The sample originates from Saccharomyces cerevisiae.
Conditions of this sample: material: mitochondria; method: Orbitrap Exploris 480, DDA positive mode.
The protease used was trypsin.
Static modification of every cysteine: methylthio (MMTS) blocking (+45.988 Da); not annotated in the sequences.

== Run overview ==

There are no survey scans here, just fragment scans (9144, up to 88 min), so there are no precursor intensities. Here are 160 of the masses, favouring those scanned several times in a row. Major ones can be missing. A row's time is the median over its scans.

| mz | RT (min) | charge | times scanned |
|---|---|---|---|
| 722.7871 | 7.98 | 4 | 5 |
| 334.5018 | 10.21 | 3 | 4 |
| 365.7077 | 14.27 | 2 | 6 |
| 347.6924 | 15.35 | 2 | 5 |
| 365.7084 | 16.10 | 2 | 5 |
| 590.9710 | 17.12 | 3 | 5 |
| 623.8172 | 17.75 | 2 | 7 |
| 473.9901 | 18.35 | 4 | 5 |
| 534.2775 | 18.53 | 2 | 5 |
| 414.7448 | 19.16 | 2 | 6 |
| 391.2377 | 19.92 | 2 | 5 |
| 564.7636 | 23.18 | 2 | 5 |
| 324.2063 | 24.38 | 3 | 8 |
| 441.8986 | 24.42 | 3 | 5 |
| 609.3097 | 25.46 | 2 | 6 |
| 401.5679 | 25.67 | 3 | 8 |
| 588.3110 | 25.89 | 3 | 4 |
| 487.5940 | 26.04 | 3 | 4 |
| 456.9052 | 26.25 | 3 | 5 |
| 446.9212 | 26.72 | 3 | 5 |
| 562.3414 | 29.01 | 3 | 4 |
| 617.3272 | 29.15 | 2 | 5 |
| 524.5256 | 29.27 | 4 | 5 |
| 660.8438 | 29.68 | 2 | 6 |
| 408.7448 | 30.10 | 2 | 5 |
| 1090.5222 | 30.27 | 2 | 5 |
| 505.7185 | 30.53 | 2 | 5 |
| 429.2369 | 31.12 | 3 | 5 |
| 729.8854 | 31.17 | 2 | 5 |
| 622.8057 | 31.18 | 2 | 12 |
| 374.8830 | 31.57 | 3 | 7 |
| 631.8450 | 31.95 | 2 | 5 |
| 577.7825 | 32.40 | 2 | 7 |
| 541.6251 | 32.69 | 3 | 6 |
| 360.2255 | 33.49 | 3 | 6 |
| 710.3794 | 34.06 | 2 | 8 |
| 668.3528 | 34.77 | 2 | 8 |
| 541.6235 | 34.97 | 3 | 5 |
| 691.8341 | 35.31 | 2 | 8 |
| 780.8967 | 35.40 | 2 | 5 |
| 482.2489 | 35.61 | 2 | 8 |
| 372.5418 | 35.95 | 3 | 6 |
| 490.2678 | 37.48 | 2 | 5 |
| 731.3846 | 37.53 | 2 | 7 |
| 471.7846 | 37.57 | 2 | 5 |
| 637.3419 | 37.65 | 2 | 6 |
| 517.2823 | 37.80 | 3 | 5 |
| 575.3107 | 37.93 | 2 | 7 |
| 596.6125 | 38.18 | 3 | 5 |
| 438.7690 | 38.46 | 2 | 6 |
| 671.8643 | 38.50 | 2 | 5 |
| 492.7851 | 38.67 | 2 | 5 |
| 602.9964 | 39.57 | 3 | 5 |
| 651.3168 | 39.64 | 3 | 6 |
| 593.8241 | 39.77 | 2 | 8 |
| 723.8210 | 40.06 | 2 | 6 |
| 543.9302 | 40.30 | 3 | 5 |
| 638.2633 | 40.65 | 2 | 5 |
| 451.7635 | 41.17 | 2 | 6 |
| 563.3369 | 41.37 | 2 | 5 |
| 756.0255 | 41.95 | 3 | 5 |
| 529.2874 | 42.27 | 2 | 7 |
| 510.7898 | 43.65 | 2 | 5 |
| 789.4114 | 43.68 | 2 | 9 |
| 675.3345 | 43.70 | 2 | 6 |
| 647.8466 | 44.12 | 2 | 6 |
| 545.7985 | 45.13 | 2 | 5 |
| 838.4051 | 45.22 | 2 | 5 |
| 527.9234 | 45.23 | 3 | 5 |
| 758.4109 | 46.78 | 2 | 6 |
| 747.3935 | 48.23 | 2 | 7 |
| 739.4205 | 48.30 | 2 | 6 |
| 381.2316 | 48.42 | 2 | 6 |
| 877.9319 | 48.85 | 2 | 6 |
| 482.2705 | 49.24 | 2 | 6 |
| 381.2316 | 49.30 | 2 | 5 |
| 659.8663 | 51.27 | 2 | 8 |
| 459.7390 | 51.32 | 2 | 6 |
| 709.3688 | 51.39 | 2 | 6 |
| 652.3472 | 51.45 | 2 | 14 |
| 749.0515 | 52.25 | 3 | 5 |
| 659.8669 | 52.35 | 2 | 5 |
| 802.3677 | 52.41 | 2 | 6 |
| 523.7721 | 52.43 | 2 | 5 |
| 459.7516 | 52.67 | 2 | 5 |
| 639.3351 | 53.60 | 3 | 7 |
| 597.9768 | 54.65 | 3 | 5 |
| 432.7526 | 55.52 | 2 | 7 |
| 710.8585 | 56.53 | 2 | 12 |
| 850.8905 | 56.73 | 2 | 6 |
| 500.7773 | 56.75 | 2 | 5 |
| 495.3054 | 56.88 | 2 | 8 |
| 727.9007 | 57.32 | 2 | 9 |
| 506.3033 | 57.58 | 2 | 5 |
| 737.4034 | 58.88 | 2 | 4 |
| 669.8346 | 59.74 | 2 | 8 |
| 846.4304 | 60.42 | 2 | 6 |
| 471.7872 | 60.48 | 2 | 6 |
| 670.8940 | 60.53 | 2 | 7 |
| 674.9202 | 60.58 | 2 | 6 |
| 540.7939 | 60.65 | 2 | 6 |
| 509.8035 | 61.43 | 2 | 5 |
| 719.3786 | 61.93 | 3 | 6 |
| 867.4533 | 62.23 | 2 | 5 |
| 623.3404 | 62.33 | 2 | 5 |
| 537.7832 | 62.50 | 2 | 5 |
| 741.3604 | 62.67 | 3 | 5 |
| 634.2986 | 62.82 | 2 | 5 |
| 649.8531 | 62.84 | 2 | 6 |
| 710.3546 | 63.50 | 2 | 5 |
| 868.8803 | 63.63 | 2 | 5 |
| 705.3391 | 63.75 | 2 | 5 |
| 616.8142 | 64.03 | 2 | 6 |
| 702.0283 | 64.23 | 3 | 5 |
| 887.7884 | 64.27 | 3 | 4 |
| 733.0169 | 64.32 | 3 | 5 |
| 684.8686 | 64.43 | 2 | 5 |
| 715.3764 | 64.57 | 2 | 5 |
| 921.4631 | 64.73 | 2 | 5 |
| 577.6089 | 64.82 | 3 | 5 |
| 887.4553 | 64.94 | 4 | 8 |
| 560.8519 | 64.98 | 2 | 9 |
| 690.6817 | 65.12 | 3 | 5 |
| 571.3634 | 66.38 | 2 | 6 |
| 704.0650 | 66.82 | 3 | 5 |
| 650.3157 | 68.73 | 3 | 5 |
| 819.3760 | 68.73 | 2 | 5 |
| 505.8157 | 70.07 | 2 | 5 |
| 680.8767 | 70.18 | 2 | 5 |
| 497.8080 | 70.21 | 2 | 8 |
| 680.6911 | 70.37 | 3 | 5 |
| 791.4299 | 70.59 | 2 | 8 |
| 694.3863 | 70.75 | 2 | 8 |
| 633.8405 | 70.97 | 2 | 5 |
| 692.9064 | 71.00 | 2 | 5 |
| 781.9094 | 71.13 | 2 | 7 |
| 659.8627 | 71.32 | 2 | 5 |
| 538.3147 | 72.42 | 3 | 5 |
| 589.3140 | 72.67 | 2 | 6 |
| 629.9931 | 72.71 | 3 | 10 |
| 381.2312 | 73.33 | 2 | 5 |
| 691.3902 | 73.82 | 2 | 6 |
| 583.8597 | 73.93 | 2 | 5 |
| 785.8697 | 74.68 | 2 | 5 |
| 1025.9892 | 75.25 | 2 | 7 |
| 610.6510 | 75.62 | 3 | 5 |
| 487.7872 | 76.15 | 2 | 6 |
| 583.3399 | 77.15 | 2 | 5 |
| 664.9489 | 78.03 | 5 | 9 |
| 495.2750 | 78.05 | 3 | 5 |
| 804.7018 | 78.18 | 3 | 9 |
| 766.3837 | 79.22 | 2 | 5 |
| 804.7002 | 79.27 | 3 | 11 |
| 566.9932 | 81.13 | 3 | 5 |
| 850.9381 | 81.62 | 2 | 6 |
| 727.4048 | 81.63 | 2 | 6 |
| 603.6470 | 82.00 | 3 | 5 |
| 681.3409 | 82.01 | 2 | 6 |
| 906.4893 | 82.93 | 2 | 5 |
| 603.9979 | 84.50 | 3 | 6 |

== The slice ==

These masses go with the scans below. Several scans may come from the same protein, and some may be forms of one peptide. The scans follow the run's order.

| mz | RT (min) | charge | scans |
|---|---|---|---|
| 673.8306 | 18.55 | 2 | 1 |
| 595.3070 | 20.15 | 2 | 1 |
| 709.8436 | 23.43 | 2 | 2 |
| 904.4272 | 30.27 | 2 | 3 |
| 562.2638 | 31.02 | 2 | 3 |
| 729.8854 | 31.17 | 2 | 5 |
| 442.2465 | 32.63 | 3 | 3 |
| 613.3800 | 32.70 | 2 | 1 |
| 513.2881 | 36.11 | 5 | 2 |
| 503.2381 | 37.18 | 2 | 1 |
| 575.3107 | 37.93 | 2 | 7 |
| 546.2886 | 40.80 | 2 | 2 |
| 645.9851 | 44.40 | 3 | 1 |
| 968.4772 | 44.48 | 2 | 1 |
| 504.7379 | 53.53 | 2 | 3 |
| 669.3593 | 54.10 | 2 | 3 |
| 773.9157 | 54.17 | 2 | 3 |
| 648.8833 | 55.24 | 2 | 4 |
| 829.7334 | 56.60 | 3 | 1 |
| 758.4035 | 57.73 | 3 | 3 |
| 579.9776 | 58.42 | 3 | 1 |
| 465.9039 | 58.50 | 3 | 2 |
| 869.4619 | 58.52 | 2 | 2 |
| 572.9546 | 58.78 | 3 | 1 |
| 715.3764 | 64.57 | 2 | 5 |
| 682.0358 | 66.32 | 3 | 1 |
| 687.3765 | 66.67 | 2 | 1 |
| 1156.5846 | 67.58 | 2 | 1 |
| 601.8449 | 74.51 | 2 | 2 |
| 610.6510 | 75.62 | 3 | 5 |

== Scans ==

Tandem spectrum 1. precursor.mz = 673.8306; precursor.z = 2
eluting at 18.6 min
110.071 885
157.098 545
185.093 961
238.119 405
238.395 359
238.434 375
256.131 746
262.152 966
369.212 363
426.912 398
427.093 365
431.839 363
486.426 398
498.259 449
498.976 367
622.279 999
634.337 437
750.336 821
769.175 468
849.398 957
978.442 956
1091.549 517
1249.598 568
Identified fragments:
262.152: y_2 +SR
622.279: y_6
750.336: y_7 +Q
849.398: y_8 +V
978.442: y_9 +E
1091.549: y_10 +L
1249.598: y_12 +SA
185.093: b_2 +PS
256.131: b_3 +A
369.212: b_4 +L
498.259: b_5 +E
238.119: b_3-H2O
157.098: a_2
Proposed sequence: PSALEVQGTSDSR
Confidence: 0.99

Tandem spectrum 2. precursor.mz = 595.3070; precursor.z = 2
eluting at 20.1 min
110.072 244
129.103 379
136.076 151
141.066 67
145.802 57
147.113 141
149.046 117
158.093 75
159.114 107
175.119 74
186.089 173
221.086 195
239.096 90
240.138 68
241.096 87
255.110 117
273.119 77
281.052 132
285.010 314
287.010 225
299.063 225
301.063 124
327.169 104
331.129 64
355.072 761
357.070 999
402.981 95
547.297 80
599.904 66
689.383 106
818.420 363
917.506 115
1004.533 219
Identified fragments:
147.113: y_1 +K
689.383: y_6
818.420: y_7 +E
917.506: y_8 +V
1004.533: y_9 +S
186.089: b_2 +AN
273.119: b_3 +S
129.103: y_1-H2O
255.110: b_3-H2O
158.093: a_2
331.129: internal NES
Proposed sequence: ANSVEVNESLK
Confidence: 0.99

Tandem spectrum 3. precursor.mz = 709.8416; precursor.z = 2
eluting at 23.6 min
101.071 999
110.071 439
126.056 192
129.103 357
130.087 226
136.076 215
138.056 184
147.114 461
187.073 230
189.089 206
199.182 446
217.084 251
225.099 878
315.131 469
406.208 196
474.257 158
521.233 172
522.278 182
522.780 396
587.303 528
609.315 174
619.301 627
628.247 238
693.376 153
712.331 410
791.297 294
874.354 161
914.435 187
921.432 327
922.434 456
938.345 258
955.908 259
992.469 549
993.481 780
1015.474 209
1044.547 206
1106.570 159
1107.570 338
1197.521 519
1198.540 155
Identified fragments:
147.114: y_1 +K
187.073: b_2 +AD
315.131: b_3 +Q
129.103: y_1-H2O
130.087: y_1-NH3
101.071: imm Q
Proposed sequence: ADQLANDTENSIK
Confidence: 0.45
Could also be: ADQLANDTENSLK [0.45]
The sequence fits with Ile and with Leu.

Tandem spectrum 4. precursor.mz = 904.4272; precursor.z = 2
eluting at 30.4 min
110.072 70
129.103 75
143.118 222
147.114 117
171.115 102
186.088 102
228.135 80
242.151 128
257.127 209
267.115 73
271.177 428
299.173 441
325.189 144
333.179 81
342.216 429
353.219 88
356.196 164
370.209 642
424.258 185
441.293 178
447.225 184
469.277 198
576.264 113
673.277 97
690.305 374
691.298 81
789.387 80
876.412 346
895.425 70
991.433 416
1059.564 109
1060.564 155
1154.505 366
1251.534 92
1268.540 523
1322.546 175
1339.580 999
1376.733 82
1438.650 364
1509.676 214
Identified fragments:
147.114: y_1 +K
333.179: y_3 +GE
447.225: y_4 +N
576.264: y_5 +E
690.305: y_6 +N
789.387: y_7 +V
876.412: y_8 +S
991.433: y_9 +D
1154.505: y_10 +Y
1268.540: y_11 +N
1339.580: y_12 +A
1438.650: y_13 +V
1509.676: y_14 +A
186.088: b_3 +AGG
299.173: b_4 +I
370.209: b_5 +A
469.277: b_6 +V
129.103: y_1-H2O
673.277: y_6-NH3
1251.534: y_11-NH3
1322.546: y_12-NH3
271.177: a_4
342.216: a_5
895.425: p-H2O^2+
143.118: internal GI-CO
171.115: internal GI
228.135: internal GGI
242.151: internal GIA
356.196: internal AVAN
Proposed sequence: AGGIAVANYDSVNENGEK
Confidence: 0.99

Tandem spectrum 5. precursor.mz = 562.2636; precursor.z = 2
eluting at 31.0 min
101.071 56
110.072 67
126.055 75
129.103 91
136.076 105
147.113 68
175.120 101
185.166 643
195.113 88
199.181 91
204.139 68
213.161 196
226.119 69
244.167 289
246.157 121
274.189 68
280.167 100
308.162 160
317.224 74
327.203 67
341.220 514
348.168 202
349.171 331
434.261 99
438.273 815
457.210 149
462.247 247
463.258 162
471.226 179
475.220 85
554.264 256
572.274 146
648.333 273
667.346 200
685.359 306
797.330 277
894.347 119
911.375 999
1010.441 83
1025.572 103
Identified fragments:
175.120: y_1 +R
246.157: y_2 +A
648.333: y_6
797.330: y_7 +C
911.375: y_8 +N
1010.441: y_9 +V
213.161: b_2 +LV
327.203: b_3 +N
894.347: y_8-NH3
185.166: a_2
Proposed sequence: LVNCSVSEAR
Confidence: 0.99

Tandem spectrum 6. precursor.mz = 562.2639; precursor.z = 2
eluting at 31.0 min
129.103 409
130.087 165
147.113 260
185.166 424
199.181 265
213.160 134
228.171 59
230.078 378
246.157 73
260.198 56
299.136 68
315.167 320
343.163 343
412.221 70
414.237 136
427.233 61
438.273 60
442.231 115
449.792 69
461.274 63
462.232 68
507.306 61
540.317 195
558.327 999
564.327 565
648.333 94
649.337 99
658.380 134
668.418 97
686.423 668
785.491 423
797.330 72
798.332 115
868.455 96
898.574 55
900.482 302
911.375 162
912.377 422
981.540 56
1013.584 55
The same precursor as scan 5 and at about the same time. The peaks in common include that scan's b_2, y_2, y_6, y_7 and y_8.
Identified fragments:
246.157: y_2 +AR
462.232: y_4 +SE
648.333: y_6 +SV
797.330: y_7 +C
911.375: y_8 +N
213.160: b_2 +LV
185.166: a_2
Proposed sequence: LVNCSVSEAR
Confidence: 0.90

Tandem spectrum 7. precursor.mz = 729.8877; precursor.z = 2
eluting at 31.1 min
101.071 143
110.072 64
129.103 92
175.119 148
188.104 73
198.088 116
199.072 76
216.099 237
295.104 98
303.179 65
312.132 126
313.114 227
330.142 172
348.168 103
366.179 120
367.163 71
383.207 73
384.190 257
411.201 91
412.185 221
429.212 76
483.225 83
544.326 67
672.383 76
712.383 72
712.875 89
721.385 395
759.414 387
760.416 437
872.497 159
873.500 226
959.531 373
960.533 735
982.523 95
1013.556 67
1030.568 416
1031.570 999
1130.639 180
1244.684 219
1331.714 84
Identified fragments:
175.119: y_1 +R
303.179: y_2 +Q
544.326: y_4 +QL
672.383: y_5 +Q
759.414: y_6 +S
872.497: y_7 +I
959.531: y_8 +S
1030.568: y_9 +A
216.099: b_2 +QS
330.142: b_3 +N
429.212: b_4 +V
198.088: b_2-H2O
199.072: b_2-NH3
312.132: b_3-H2O
313.114: b_3-NH3
411.201: b_4-H2O
412.185: b_4-NH3
483.225: b_5-NH3
101.071: a_1
188.104: a_2
Proposed sequence: QSNVASISQQLQR
Confidence: 0.99

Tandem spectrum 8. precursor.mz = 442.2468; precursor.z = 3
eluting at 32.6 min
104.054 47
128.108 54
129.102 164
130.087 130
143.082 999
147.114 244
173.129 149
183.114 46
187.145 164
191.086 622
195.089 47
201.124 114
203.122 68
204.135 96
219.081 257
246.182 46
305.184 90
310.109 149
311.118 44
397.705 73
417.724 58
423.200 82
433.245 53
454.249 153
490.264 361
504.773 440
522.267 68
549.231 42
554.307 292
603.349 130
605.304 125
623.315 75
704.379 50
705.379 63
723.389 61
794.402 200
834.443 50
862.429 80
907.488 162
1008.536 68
Identified fragments:
147.114: y_1 +K
204.135: y_2 +G
305.184: y_3 +T
433.245: y_5 +GA
490.264: y_6 +G
603.349: y_7 +I
195.089: b_2 +GH
423.200: b_4 +DI
522.267: b_5 +V
623.315: b_6 +T
129.102: y_1-H2O
130.087: y_1-NH3
605.304: b_6-H2O
704.379: b_7-H2O
Proposed sequence: GHDIVTVIGGATGK
Confidence: 0.99

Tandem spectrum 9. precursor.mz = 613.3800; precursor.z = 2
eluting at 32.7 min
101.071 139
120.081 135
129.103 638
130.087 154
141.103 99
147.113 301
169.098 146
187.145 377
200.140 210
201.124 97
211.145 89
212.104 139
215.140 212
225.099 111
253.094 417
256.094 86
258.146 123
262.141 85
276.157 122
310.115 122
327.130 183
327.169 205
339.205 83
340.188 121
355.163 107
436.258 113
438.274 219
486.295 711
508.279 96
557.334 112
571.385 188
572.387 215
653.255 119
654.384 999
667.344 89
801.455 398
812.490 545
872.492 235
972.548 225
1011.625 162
Identified fragments:
147.113: y_1 +K
262.141: y_2 +D
812.490: y_7
1011.625: y_9 +AK
215.140: b_2 +TL
129.103: y_1-H2O
130.087: y_1-NH3
187.145: a_2
339.205: internal PLQ
438.274: internal PLQV
101.071: imm Q
Proposed sequence: TLAKPLQVLDK
Confidence: 0.90

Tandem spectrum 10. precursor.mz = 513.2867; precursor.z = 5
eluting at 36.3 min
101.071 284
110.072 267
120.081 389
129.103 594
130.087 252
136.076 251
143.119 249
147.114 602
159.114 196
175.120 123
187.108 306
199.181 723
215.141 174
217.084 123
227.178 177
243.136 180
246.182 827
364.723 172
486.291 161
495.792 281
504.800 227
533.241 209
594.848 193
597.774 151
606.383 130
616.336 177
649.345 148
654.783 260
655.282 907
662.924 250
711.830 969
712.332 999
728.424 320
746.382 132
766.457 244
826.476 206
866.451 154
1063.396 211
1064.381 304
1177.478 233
Identified fragments:
147.114: y_1 +K
159.114: y_3^2+ +LG
616.336: y_6 +PSD
826.476: y_8 +PL
594.848: y_11^2+ +PHK
728.424: y_14^2+ +PGL
866.451: b_9
129.103: y_1-H2O
130.087: y_1-NH3
187.108: y_2-NH3
143.119: a_2
101.071: imm Q
110.072: imm H
Proposed sequence: AVAHTVADTLQPGLPHKPLPSDLGK
Confidence: 0.90

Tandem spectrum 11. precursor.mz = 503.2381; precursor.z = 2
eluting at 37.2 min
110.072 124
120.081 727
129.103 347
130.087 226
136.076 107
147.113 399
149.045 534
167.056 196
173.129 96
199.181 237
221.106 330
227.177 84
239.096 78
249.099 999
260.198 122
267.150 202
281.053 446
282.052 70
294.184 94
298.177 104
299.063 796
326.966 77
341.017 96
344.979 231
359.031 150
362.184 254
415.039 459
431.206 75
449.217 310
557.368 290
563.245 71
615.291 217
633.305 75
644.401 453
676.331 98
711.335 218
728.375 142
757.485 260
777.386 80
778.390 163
Identified fragments:
147.113: y_1 +K
294.184: y_2 +F
711.335: y_7
129.103: y_1-H2O
130.087: y_1-NH3
267.150: a_2
120.081: imm F
Proposed sequence: FFSSGADFK
Confidence: 0.90

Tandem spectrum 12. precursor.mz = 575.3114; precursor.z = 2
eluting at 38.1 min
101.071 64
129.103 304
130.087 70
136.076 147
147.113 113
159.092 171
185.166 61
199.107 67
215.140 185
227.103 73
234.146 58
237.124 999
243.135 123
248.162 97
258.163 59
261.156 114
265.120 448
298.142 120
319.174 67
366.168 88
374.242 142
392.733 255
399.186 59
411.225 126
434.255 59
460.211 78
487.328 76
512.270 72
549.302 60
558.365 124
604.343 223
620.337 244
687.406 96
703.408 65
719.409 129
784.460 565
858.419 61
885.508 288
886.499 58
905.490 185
Identified fragments:
147.113: y_1 +K
261.156: y_2 +N
374.242: y_3 +L
487.328: y_4 +I
558.365: y_5 +A
687.406: y_6 +E
784.460: y_7 +P
392.733: y_7^2+
885.508: y_8 +T
265.120: b_2 +TY
366.168: b_3 +T
129.103: y_1-H2O
130.087: y_1-NH3
434.255: y_8-H2O^2+
237.124: a_2
199.107: internal TP
227.103: internal PE
298.142: internal PEA
411.225: internal PEAI
136.076: imm Y
Proposed sequence: TYTPEAILNK
Confidence: 0.99

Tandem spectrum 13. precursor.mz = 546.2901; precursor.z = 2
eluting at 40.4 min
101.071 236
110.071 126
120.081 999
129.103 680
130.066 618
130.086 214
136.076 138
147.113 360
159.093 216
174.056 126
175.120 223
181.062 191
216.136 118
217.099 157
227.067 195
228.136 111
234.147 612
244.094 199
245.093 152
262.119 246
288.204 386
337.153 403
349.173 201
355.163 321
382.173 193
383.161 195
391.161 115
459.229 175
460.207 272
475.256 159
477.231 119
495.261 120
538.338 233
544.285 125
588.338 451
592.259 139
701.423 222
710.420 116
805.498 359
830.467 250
Identified fragments:
147.113: y_1 +K
475.256: y_4 +DNV
588.338: y_5 +L
701.423: y_6 +I
830.467: y_7 +E
262.119: b_2 +FN
391.161: b_3 +E
129.103: y_1-H2O
130.086: y_1-NH3
245.093: b_2-NH3
120.081: imm F
Proposed sequence: FNEILDNVK
Confidence: 0.99

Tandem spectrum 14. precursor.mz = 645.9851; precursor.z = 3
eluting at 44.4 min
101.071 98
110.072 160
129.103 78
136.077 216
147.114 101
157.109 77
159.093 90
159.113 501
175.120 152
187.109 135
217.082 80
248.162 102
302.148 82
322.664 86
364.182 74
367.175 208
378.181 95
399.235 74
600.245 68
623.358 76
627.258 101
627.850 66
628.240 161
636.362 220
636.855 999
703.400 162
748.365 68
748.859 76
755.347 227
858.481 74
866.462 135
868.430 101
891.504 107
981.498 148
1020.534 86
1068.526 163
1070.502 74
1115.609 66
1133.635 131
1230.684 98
Identified fragments:
147.114: y_1 +K
248.162: y_2 +T
703.400: y_6
866.462: y_7 +Y
981.498: y_8 +D
1068.526: y_9 +S
367.175: b_3 +TQH
755.347: b_6 +PYQ
378.181: b_6^2+
868.430: b_7 +L
1070.502: b_9 +SD
129.103: y_1-H2O
101.071: imm Q
110.072: imm H
136.077: imm Y
Proposed sequence: TQHPYQLSDYNDLITK
Confidence: 0.99

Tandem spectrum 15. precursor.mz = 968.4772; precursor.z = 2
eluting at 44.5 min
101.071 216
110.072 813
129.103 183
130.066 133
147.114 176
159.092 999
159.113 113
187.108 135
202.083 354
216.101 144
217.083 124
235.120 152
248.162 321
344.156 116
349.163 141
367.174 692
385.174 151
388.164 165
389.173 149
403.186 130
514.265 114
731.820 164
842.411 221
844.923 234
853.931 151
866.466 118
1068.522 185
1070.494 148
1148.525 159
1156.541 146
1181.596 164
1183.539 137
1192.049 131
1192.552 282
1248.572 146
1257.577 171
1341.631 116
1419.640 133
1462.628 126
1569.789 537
Same neutral mass as scan 14, at another charge and at about the same time. The peaks in common include that scan's b_3, b_9, y_1, y_2, y_7 and y_9.
Identified fragments:
147.114: y_1 +K
248.162: y_2 +T
866.466: y_7
1068.522: y_9 +SD
1569.789: y_13
853.931: y_14^2+ +H
367.174: b_3 +TQH
1070.494: b_9
1462.628: b_12 +YND
731.820: b_12^2+
129.103: y_1-H2O
844.923: y_14-H2O^2+
349.163: b_3-H2O
235.120: internal HP
101.071: imm Q
110.072: imm H
Proposed sequence: TQHPYQLSDYNDLITK
Confidence: 0.99

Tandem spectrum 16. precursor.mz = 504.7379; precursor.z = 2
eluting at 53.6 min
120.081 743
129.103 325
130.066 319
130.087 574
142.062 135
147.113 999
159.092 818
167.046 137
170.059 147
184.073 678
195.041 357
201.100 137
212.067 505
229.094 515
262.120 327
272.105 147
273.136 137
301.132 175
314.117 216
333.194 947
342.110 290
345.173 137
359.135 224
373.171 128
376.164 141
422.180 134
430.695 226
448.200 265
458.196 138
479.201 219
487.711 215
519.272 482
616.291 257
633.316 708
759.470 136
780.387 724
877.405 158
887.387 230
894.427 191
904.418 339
Identified fragments:
147.113: y_1 +K
333.194: y_2 +W
519.272: y_3 +W
633.316: y_4 +N
780.387: y_5 +F
894.427: y_6 +N
229.094: b_2 +NN
376.164: b_3 +F
129.103: y_1-H2O
130.087: y_1-NH3
616.291: y_4-NH3
877.405: y_6-NH3
212.067: b_2-NH3
359.135: b_3-NH3
201.100: a_2
262.120: internal NF
273.136: internal NW-CO
301.132: internal NW
448.200: internal FNW
120.081: imm F
159.092: imm W
Proposed sequence: NNFNWWK
Confidence: 0.99

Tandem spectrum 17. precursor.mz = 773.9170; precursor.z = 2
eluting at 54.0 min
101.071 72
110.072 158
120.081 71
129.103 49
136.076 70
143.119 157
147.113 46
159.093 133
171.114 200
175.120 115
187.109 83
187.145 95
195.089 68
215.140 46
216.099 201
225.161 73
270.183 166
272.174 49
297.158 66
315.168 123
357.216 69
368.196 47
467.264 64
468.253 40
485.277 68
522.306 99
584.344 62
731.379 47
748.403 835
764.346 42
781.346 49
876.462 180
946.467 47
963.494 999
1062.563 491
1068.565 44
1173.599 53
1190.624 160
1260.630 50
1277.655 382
Identified fragments:
175.120: y_1 +R
522.306: y_4 +SFL
748.403: y_6 +PE
876.462: y_7 +Q
963.494: y_8 +S
1062.563: y_9 +V
1190.624: y_10 +Q
1277.655: y_11 +S
171.114: b_2 +GL
270.183: b_3 +V
357.216: b_4 +S
485.277: b_5 +Q
584.344: b_6 +V
731.379: y_6-NH3
946.467: y_8-NH3
1173.599: y_10-NH3
1260.630: y_11-NH3
467.264: b_5-H2O
468.253: b_5-NH3
143.119: a_2
187.109: internal VS
216.099: internal SQ
297.158: internal VSQ-H2O
315.168: internal VSQ
101.071: imm Q
120.081: imm F
Proposed sequence: GLVSQVSQPESFLR
Confidence: 0.99

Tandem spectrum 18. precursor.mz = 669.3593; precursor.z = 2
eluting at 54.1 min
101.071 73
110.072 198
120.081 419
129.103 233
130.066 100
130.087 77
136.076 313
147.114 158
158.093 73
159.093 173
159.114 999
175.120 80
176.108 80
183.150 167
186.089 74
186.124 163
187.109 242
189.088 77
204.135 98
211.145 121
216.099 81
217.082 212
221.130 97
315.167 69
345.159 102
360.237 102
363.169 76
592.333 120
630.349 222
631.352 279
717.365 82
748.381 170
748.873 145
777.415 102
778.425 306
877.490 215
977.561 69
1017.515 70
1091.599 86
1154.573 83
Identified fragments:
147.114: y_1 +K
630.349: y_6
777.415: y_7 +F
363.169: b_3 +FTN
129.103: y_1-H2O
130.087: y_1-NH3
345.159: b_3-H2O
221.130: a_2
120.081: imm F
Proposed sequence: FTNVVFPGDTLK
Confidence: 0.90

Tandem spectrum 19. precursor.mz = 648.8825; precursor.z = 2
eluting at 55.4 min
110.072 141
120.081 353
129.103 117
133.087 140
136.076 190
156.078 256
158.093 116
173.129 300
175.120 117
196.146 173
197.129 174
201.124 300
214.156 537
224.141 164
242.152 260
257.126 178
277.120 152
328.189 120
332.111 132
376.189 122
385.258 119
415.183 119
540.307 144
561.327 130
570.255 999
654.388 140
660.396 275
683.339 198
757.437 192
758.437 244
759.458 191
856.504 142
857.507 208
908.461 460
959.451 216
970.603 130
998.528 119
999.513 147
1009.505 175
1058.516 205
Identified fragments:
175.120: y_1 +R
757.437: y_7
856.504: y_8 +V
328.189: b_3 +VDI
654.388: b_6 +LVN
158.093: y_1-NH3
Proposed sequence: VDILVNNAGILR
Confidence: 0.90

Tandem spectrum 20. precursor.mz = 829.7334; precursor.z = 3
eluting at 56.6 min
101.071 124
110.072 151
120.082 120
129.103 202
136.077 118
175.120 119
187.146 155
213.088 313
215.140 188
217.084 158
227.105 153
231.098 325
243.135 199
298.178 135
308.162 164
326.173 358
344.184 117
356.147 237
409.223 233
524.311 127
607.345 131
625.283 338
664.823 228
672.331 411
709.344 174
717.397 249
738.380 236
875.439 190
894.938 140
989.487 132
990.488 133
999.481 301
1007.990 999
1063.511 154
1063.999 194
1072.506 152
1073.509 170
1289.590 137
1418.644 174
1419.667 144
Identified fragments:
175.120: y_1 +R
409.223: y_3 +FS
625.283: y_5 +TD
738.380: y_6 +I
875.439: y_7 +H
989.487: y_8 +N
1289.590: y_10 +NW
1418.644: y_11 +E
894.938: y_14^2+ +EIK
1007.990: y_16^2+ +PE
1072.506: y_17^2+ +E
231.098: b_2 +ET
344.184: b_3 +I
999.481: y_16-NH3^2+
1063.511: y_17-H2O^2+
1063.999: y_17-NH3^2+
213.088: b_2-H2O
326.173: b_3-H2O
187.146: internal TI-CO
215.140: internal TI
217.084: internal TD
227.105: internal EP
243.135: internal IE
356.147: internal EPE
110.072: imm H
120.082: imm F
990.488: y_8 iso1
Proposed sequence: ETIEPEEIKENWNHITDFSR
Confidence: 0.99

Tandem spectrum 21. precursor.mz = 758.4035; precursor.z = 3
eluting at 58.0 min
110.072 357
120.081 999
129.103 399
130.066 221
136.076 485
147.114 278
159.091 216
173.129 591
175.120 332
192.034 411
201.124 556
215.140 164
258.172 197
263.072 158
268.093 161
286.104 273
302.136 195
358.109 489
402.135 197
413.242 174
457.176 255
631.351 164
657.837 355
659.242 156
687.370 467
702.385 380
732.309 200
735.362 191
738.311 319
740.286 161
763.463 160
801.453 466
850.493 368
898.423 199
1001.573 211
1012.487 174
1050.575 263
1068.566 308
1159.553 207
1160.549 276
Identified fragments:
147.114: y_1 +K
631.351: y_6
702.385: y_7 +A
801.453: y_8 +V
1001.573: y_10 +TV
215.140: b_2 +TL
1012.487: b_10
1159.553: b_11 +F
129.103: y_1-H2O
201.124: y_2-NH3
110.072: imm H
120.081: imm F
136.076: imm Y
1160.549: b_11 iso1
Proposed sequence: TLAPHGTYNGFITVVAAENVAK
Confidence: 0.90

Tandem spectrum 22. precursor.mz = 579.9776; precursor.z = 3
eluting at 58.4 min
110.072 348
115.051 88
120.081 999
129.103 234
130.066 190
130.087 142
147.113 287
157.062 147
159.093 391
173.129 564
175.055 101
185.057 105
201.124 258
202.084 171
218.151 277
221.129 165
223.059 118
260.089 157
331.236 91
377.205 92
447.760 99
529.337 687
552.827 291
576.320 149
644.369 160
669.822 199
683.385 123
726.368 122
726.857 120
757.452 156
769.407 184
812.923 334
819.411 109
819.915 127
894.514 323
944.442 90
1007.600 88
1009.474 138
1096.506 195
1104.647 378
Identified fragments:
147.113: y_1 +K
218.151: y_2 +A
331.236: y_3 +L
529.337: y_5 +PT
644.369: y_6 +D
757.452: y_7 +I
894.514: y_8 +H
447.760: y_8^2+
1007.600: y_9 +L
1104.647: y_10 +P
552.827: y_10^2+
683.385: y_12^2+ +FN
769.407: y_14^2+ +GD
812.923: y_15^2+ +S
201.124: b_2 +LS
129.103: y_1-H2O
130.087: y_1-NH3
173.129: a_2
260.089: internal SGD
576.320: internal PLHID
110.072: imm H
120.081: imm F
Proposed sequence: LSGDFNPLHIDPTLAK
Confidence: 0.99

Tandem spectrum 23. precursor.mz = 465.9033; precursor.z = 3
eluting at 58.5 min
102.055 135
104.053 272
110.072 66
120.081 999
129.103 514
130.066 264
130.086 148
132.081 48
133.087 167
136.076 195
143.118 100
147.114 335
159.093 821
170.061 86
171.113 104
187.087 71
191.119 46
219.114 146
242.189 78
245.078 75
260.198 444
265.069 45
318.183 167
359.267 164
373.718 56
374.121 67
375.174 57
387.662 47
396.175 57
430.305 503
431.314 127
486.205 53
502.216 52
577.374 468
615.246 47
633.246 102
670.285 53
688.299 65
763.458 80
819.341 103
Identified fragments:
147.114: y_1 +K
260.198: y_2 +L
359.267: y_3 +V
430.305: y_4 +A
577.374: y_5 +F
763.458: y_6 +W
375.174: b_3 +MKD
819.341: b_6 +EEW
129.103: y_1-H2O
130.086: y_1-NH3
242.189: y_2-H2O
373.718: y_6-NH3^2+
486.205: b_4-H2O
615.246: b_5-H2O
143.118: internal AV-CO
171.113: internal AV
191.119: internal FA-CO
219.114: internal FA
245.078: internal DE
318.183: internal FAV
374.121: internal DEE
502.216: internal KDEE
102.055: imm E
104.053: imm M
120.081: imm F
159.093: imm W
Proposed sequence: MKDEEWFAVLK
Confidence: 0.99

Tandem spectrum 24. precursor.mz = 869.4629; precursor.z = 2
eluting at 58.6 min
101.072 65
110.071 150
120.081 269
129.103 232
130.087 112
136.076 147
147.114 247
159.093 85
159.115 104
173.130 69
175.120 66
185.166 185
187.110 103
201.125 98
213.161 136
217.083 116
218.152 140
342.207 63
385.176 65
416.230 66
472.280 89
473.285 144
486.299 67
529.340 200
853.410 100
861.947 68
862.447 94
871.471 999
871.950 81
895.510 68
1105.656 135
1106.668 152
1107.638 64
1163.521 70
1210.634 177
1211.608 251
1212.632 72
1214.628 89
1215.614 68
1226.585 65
The same neutral mass as scan 22, at another charge and at about the same time. Shared peaks include that scan's b_2, y_1, y_2 and y_5.
Identified fragments:
147.114: y_1 +K
218.152: y_2 +A
529.340: y_5 +PTL
201.125: b_2 +LS
129.103: y_1-H2O
130.087: y_1-NH3
173.130: a_2
110.071: imm H
120.081: imm F
Proposed sequence: LSGDFNPLHIDPTLAK
Confidence: 0.90

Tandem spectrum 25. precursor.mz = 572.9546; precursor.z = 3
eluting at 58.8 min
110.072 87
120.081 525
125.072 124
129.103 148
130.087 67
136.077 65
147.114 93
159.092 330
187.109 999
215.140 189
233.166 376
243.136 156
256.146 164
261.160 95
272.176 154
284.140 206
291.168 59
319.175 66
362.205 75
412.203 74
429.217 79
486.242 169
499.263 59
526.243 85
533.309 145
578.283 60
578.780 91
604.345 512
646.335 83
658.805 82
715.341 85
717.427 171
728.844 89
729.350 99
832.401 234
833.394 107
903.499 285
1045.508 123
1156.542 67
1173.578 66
Identified fragments:
147.114: y_1 +K
291.168: y_3 +SG
362.205: y_4 +A
499.263: y_5 +H
646.335: y_6 +F
832.401: y_8 +GE
1045.508: y_10 +NV
1173.578: y_11 +Q
728.844: y_13^2+ +PW
486.242: y_13^3+
261.160: b_2 +LF
129.103: y_1-H2O
130.087: y_1-NH3
187.109: y_2-NH3
1156.542: y_11-NH3
578.283: y_11-H2O^2+
578.780: y_11-NH3^2+
233.166: a_2
256.146: internal PW-CO
284.140: internal PW
412.203: internal PWQ
526.243: internal PWQN
110.072: imm H
120.081: imm F
159.092: imm W
729.350: y_13^2+ iso1
Proposed sequence: LFPWQNVGEFHASGK
Confidence: 0.99

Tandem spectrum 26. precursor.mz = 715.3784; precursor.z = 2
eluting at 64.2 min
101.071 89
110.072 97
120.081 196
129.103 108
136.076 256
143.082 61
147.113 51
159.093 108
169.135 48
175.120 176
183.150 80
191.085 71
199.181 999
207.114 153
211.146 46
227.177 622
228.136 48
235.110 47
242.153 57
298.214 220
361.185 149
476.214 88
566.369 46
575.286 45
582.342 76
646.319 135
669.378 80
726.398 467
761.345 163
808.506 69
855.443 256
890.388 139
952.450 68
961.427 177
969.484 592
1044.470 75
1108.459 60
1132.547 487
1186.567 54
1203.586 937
Identified fragments:
175.120: y_1 +R
582.342: y_4 +FFI
669.378: y_5 +S
726.398: y_6 +G
855.443: y_7 +E
969.484: y_8 +N
1132.547: y_9 +Y
1203.586: y_10 +A
227.177: b_2 +LI
298.214: b_3 +A
952.450: y_8-NH3
1186.567: y_10-NH3
199.181: a_2
207.114: internal AY-CO
235.110: internal AY
120.081: imm F
136.076: imm Y
Proposed sequence: LIAYNEGSFFIR
Confidence: 0.99

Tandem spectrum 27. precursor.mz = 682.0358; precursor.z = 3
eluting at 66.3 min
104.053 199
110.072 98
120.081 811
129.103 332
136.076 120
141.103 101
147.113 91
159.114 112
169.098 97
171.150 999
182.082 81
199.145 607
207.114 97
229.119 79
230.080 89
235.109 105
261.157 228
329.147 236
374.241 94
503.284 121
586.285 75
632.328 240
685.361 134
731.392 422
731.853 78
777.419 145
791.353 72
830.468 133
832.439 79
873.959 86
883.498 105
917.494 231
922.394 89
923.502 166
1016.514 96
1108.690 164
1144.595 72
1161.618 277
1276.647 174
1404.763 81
Identified fragments:
147.113: y_1 +K
261.157: y_2 +N
374.241: y_3 +I
503.284: y_4 +E
632.328: y_5 +E
731.392: y_6 +V
830.468: y_7 +V
917.494: y_8 +S
1161.618: y_10 +PF
1276.647: y_11 +D
873.959: y_15^2+
199.145: b_2 +VV
883.498: b_8
129.103: y_1-H2O
1144.595: y_10-NH3
171.150: a_2
207.114: internal FS-CO
229.119: internal DI
230.080: internal ND
235.109: internal FS
329.147: internal VND
120.081: imm F
Proposed sequence: VVVNDIKDPFSVVEEINK
Confidence: 0.99

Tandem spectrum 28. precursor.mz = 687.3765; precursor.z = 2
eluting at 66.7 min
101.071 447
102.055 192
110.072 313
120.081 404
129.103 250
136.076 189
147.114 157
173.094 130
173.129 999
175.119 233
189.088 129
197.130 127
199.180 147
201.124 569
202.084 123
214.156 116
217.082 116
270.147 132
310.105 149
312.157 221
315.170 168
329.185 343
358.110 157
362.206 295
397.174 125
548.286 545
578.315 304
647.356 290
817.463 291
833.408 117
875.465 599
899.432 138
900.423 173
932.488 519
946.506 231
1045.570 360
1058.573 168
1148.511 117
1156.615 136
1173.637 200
Identified fragments:
175.119: y_1 +R
875.465: y_7
946.506: y_8 +A
1173.637: y_10 +NL
201.124: b_2 +IS
315.170: b_3 +N
1156.615: y_10-NH3
578.315: y_10-H2O^2+
173.129: a_2
120.081: imm F
Proposed sequence: ISNLAPFLIDDR
Confidence: 0.60
Could also be: anything else [0.40]

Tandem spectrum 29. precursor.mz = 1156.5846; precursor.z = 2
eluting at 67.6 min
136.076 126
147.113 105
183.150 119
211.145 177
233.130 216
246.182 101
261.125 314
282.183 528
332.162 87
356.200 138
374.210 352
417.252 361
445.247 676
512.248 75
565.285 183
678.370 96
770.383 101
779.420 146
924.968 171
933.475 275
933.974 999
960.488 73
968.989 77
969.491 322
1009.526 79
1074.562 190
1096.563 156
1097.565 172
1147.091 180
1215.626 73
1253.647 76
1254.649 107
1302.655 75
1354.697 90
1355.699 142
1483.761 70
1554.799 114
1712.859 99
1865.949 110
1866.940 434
Identified fragments:
147.113: y_1 +K
1712.859: y_17
136.076: imm Y
Proposed sequence: IINTASPAGLFGNFGQANYSAAK
Confidence: 0.60
Could also be: anything else [0.40]

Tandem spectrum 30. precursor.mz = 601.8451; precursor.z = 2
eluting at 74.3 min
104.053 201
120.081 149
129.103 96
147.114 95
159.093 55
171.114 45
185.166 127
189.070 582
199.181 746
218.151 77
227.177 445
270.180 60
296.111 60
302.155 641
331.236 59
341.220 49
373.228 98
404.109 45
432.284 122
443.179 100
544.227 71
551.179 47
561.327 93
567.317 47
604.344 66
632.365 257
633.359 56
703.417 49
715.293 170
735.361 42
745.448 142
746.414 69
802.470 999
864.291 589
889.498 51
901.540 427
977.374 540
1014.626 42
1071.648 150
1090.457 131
Identified fragments:
147.114: y_1 +K
218.151: y_2 +A
331.236: y_3 +L
432.284: y_4 +T
561.327: y_5 +E
632.365: y_6 +A
745.448: y_7 +L
373.228: y_7^2+
802.470: y_8 +G
901.540: y_9 +V
1014.626: y_10 +L
1071.648: y_11 +G
189.070: b_2 +MG
302.155: b_3 +L
129.103: y_1-H2O
171.114: internal GL
270.180: internal GLV
341.220: internal VGLA
104.053: imm M
Proposed sequence: MGLVGLAETLAK
Confidence: 0.99
Likely co-fragmented peptide: ILICGNTFCK (2+), giving b_2 227.177, y_2 296.111, y_3 443.179, y_4 544.227, y_6 715.293, y_7 864.291, y_8 977.374, y_9 1090.457

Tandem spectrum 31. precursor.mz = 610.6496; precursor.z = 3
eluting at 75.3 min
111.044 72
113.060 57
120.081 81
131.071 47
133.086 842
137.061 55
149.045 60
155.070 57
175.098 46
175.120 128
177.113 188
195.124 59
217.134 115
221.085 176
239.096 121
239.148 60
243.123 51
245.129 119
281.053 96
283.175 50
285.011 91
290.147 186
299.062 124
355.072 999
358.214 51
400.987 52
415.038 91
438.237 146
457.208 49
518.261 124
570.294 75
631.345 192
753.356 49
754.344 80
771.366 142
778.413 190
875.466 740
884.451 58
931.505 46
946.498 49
Identified fragments:
175.120: y_1 +R
290.147: y_2 +D
518.261: y_4 +ID
631.345: y_5 +L
778.413: y_6 +F
875.466: y_7 +P
438.237: y_7^2+
946.498: y_8 +A
457.208: b_4
570.294: b_5 +I
771.366: b_7 +SN
884.451: b_8 +L
753.356: b_7-H2O
754.344: b_7-NH3
358.214: internal PFL
120.081: imm F
Proposed sequence: VNENISNLAPFLIDDR
Confidence: 0.99

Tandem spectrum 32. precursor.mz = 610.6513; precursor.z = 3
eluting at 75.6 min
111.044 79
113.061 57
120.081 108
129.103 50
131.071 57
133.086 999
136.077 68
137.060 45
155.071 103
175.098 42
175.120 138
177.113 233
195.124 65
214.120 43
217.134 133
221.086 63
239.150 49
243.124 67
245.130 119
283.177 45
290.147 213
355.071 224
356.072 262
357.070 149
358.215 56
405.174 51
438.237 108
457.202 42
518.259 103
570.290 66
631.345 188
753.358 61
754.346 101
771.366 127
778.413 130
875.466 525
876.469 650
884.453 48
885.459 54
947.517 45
The same precursor as scan 31 and at about the same time. Recurring here: that scan's b_8, y_1, y_2, y_4, y_5, y_6, y_7 and y_7^2+.
Identified fragments:
175.120: y_1 +R
290.147: y_2 +D
405.174: y_3 +D
518.259: y_4 +I
631.345: y_5 +L
778.413: y_6 +F
875.466: y_7 +P
438.237: y_7^2+
214.120: b_2 +VN
457.202: b_4 +EN
570.290: b_5 +I
771.366: b_7 +SN
884.453: b_8 +L
753.358: b_7-H2O
754.346: b_7-NH3
358.215: internal PFL
120.081: imm F
885.459: b_8 iso1
Proposed sequence: VNENISNLAPFLIDDR
Confidence: 0.99

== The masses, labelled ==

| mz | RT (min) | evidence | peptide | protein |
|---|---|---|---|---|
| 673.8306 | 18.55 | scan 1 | PSALEVQGTSDSR | MSY1 |
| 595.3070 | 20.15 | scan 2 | ANSVEVNESLK | ECI1 |
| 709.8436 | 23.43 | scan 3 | ADQLANDTENSIK (I or L uncertain) | SSC1 (or a close relative) |
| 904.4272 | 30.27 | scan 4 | AGGIAVANYDSVNENGEK | FOX2 |
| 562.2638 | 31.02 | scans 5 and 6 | LVNCSVSEAR | MSY1 |
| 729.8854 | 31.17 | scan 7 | QSNVASISQQLQR | MSY1 |
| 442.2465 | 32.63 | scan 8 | GHDIVTVIGGATGK | MSY1 |
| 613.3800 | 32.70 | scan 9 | TLAKPLQVLDK | FOX2 |
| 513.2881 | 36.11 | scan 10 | AVAHTVADTLQPGLPHKPLPSDLGK | SDH1 |
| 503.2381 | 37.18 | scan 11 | FFSSGADFK | ECI1 |
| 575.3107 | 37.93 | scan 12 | TYTPEAILNK | FOX2 |
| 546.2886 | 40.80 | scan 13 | FNEILDNVK | TED1 |
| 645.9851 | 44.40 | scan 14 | TQHPYQLSDYNDLITK | FOX2 |
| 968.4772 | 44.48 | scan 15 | TQHPYQLSDYNDLITK | FOX2 |
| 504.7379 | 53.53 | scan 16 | NNFNWWK | MSY1 |
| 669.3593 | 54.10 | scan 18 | FTNVVFPGDTLK | FOX2 |
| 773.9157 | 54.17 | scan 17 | GLVSQVSQPESFLR | MSY1 |
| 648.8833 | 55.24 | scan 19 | VDILVNNAGILR | FOX2 |
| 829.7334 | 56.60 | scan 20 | ETIEPEEIKENWNHITDFSR | FOX2 |
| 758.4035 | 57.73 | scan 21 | TLAPHGTYNGFITVVAAENVAK | TCB3 |
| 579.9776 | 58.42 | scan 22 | LSGDFNPLHIDPTLAK | FOX2 |
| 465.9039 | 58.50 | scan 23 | MKDEEWFAVLK | FOX2 |
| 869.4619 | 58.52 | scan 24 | LSGDFNPLHIDPTLAK | FOX2 |
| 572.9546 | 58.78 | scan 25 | LFPWQNVGEFHASGK | TCB3 |
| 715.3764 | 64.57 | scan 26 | LIAYNEGSFFIR | FOX2 |
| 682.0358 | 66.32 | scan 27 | VVVNDIKDPFSVVEEINK | FOX2 |
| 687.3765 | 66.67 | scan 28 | ISNLAPFLIDDR (uncertain) | MSY1, if the peptide is right |
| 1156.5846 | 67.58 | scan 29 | IINTASPAGLFGNFGQANYSAAK (uncertain) | FOX2, if the peptide is right |
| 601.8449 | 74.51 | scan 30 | MGLVGLAETLAK | FOX2 |
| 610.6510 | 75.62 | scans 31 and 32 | VNENISNLAPFLIDDR | MSY1 |

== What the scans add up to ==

- Scans 1, 5, 6, 7, 8, 16, 17, 31 and 32: 7 peptides of Tyrosine--tRNA ligase, mitochondrial (MSY1, P48527). These scans cover residues 40-52, 64-77, 117-130, 150-162, 190-196, 434-443 and 460-475 of its 492 residues. Scan 28 may belong here too.
- Scans 2 and 11: 2 peptides of 3,2-trans-enoyl-CoA isomerase (ECI1, Q05871). These scans cover residues 65-73 and 247-257 of its 280 residues.
- Scans 4, 9, 12, 14, 15, 18, 19, 20, 22, 23, 24, 26, 27 and 30: 12 peptides of Peroxisomal hydratase-dehydrogenase-epimerase (FOX2, Q02207). These scans cover residues 65-82, 170-181, 264-273, 288-303, 349-366, 398-409, 416-426, 572-591, 709-719, 740-751, 800-815 and 851-862 of its 900 residues. Scan 29 may belong here too.
- Scans 21 and 25: 2 peptides of Tricalbin-3 (TCB3, Q03640). These scans cover residues 170-184 and 1408-1429 of its 1545 residues.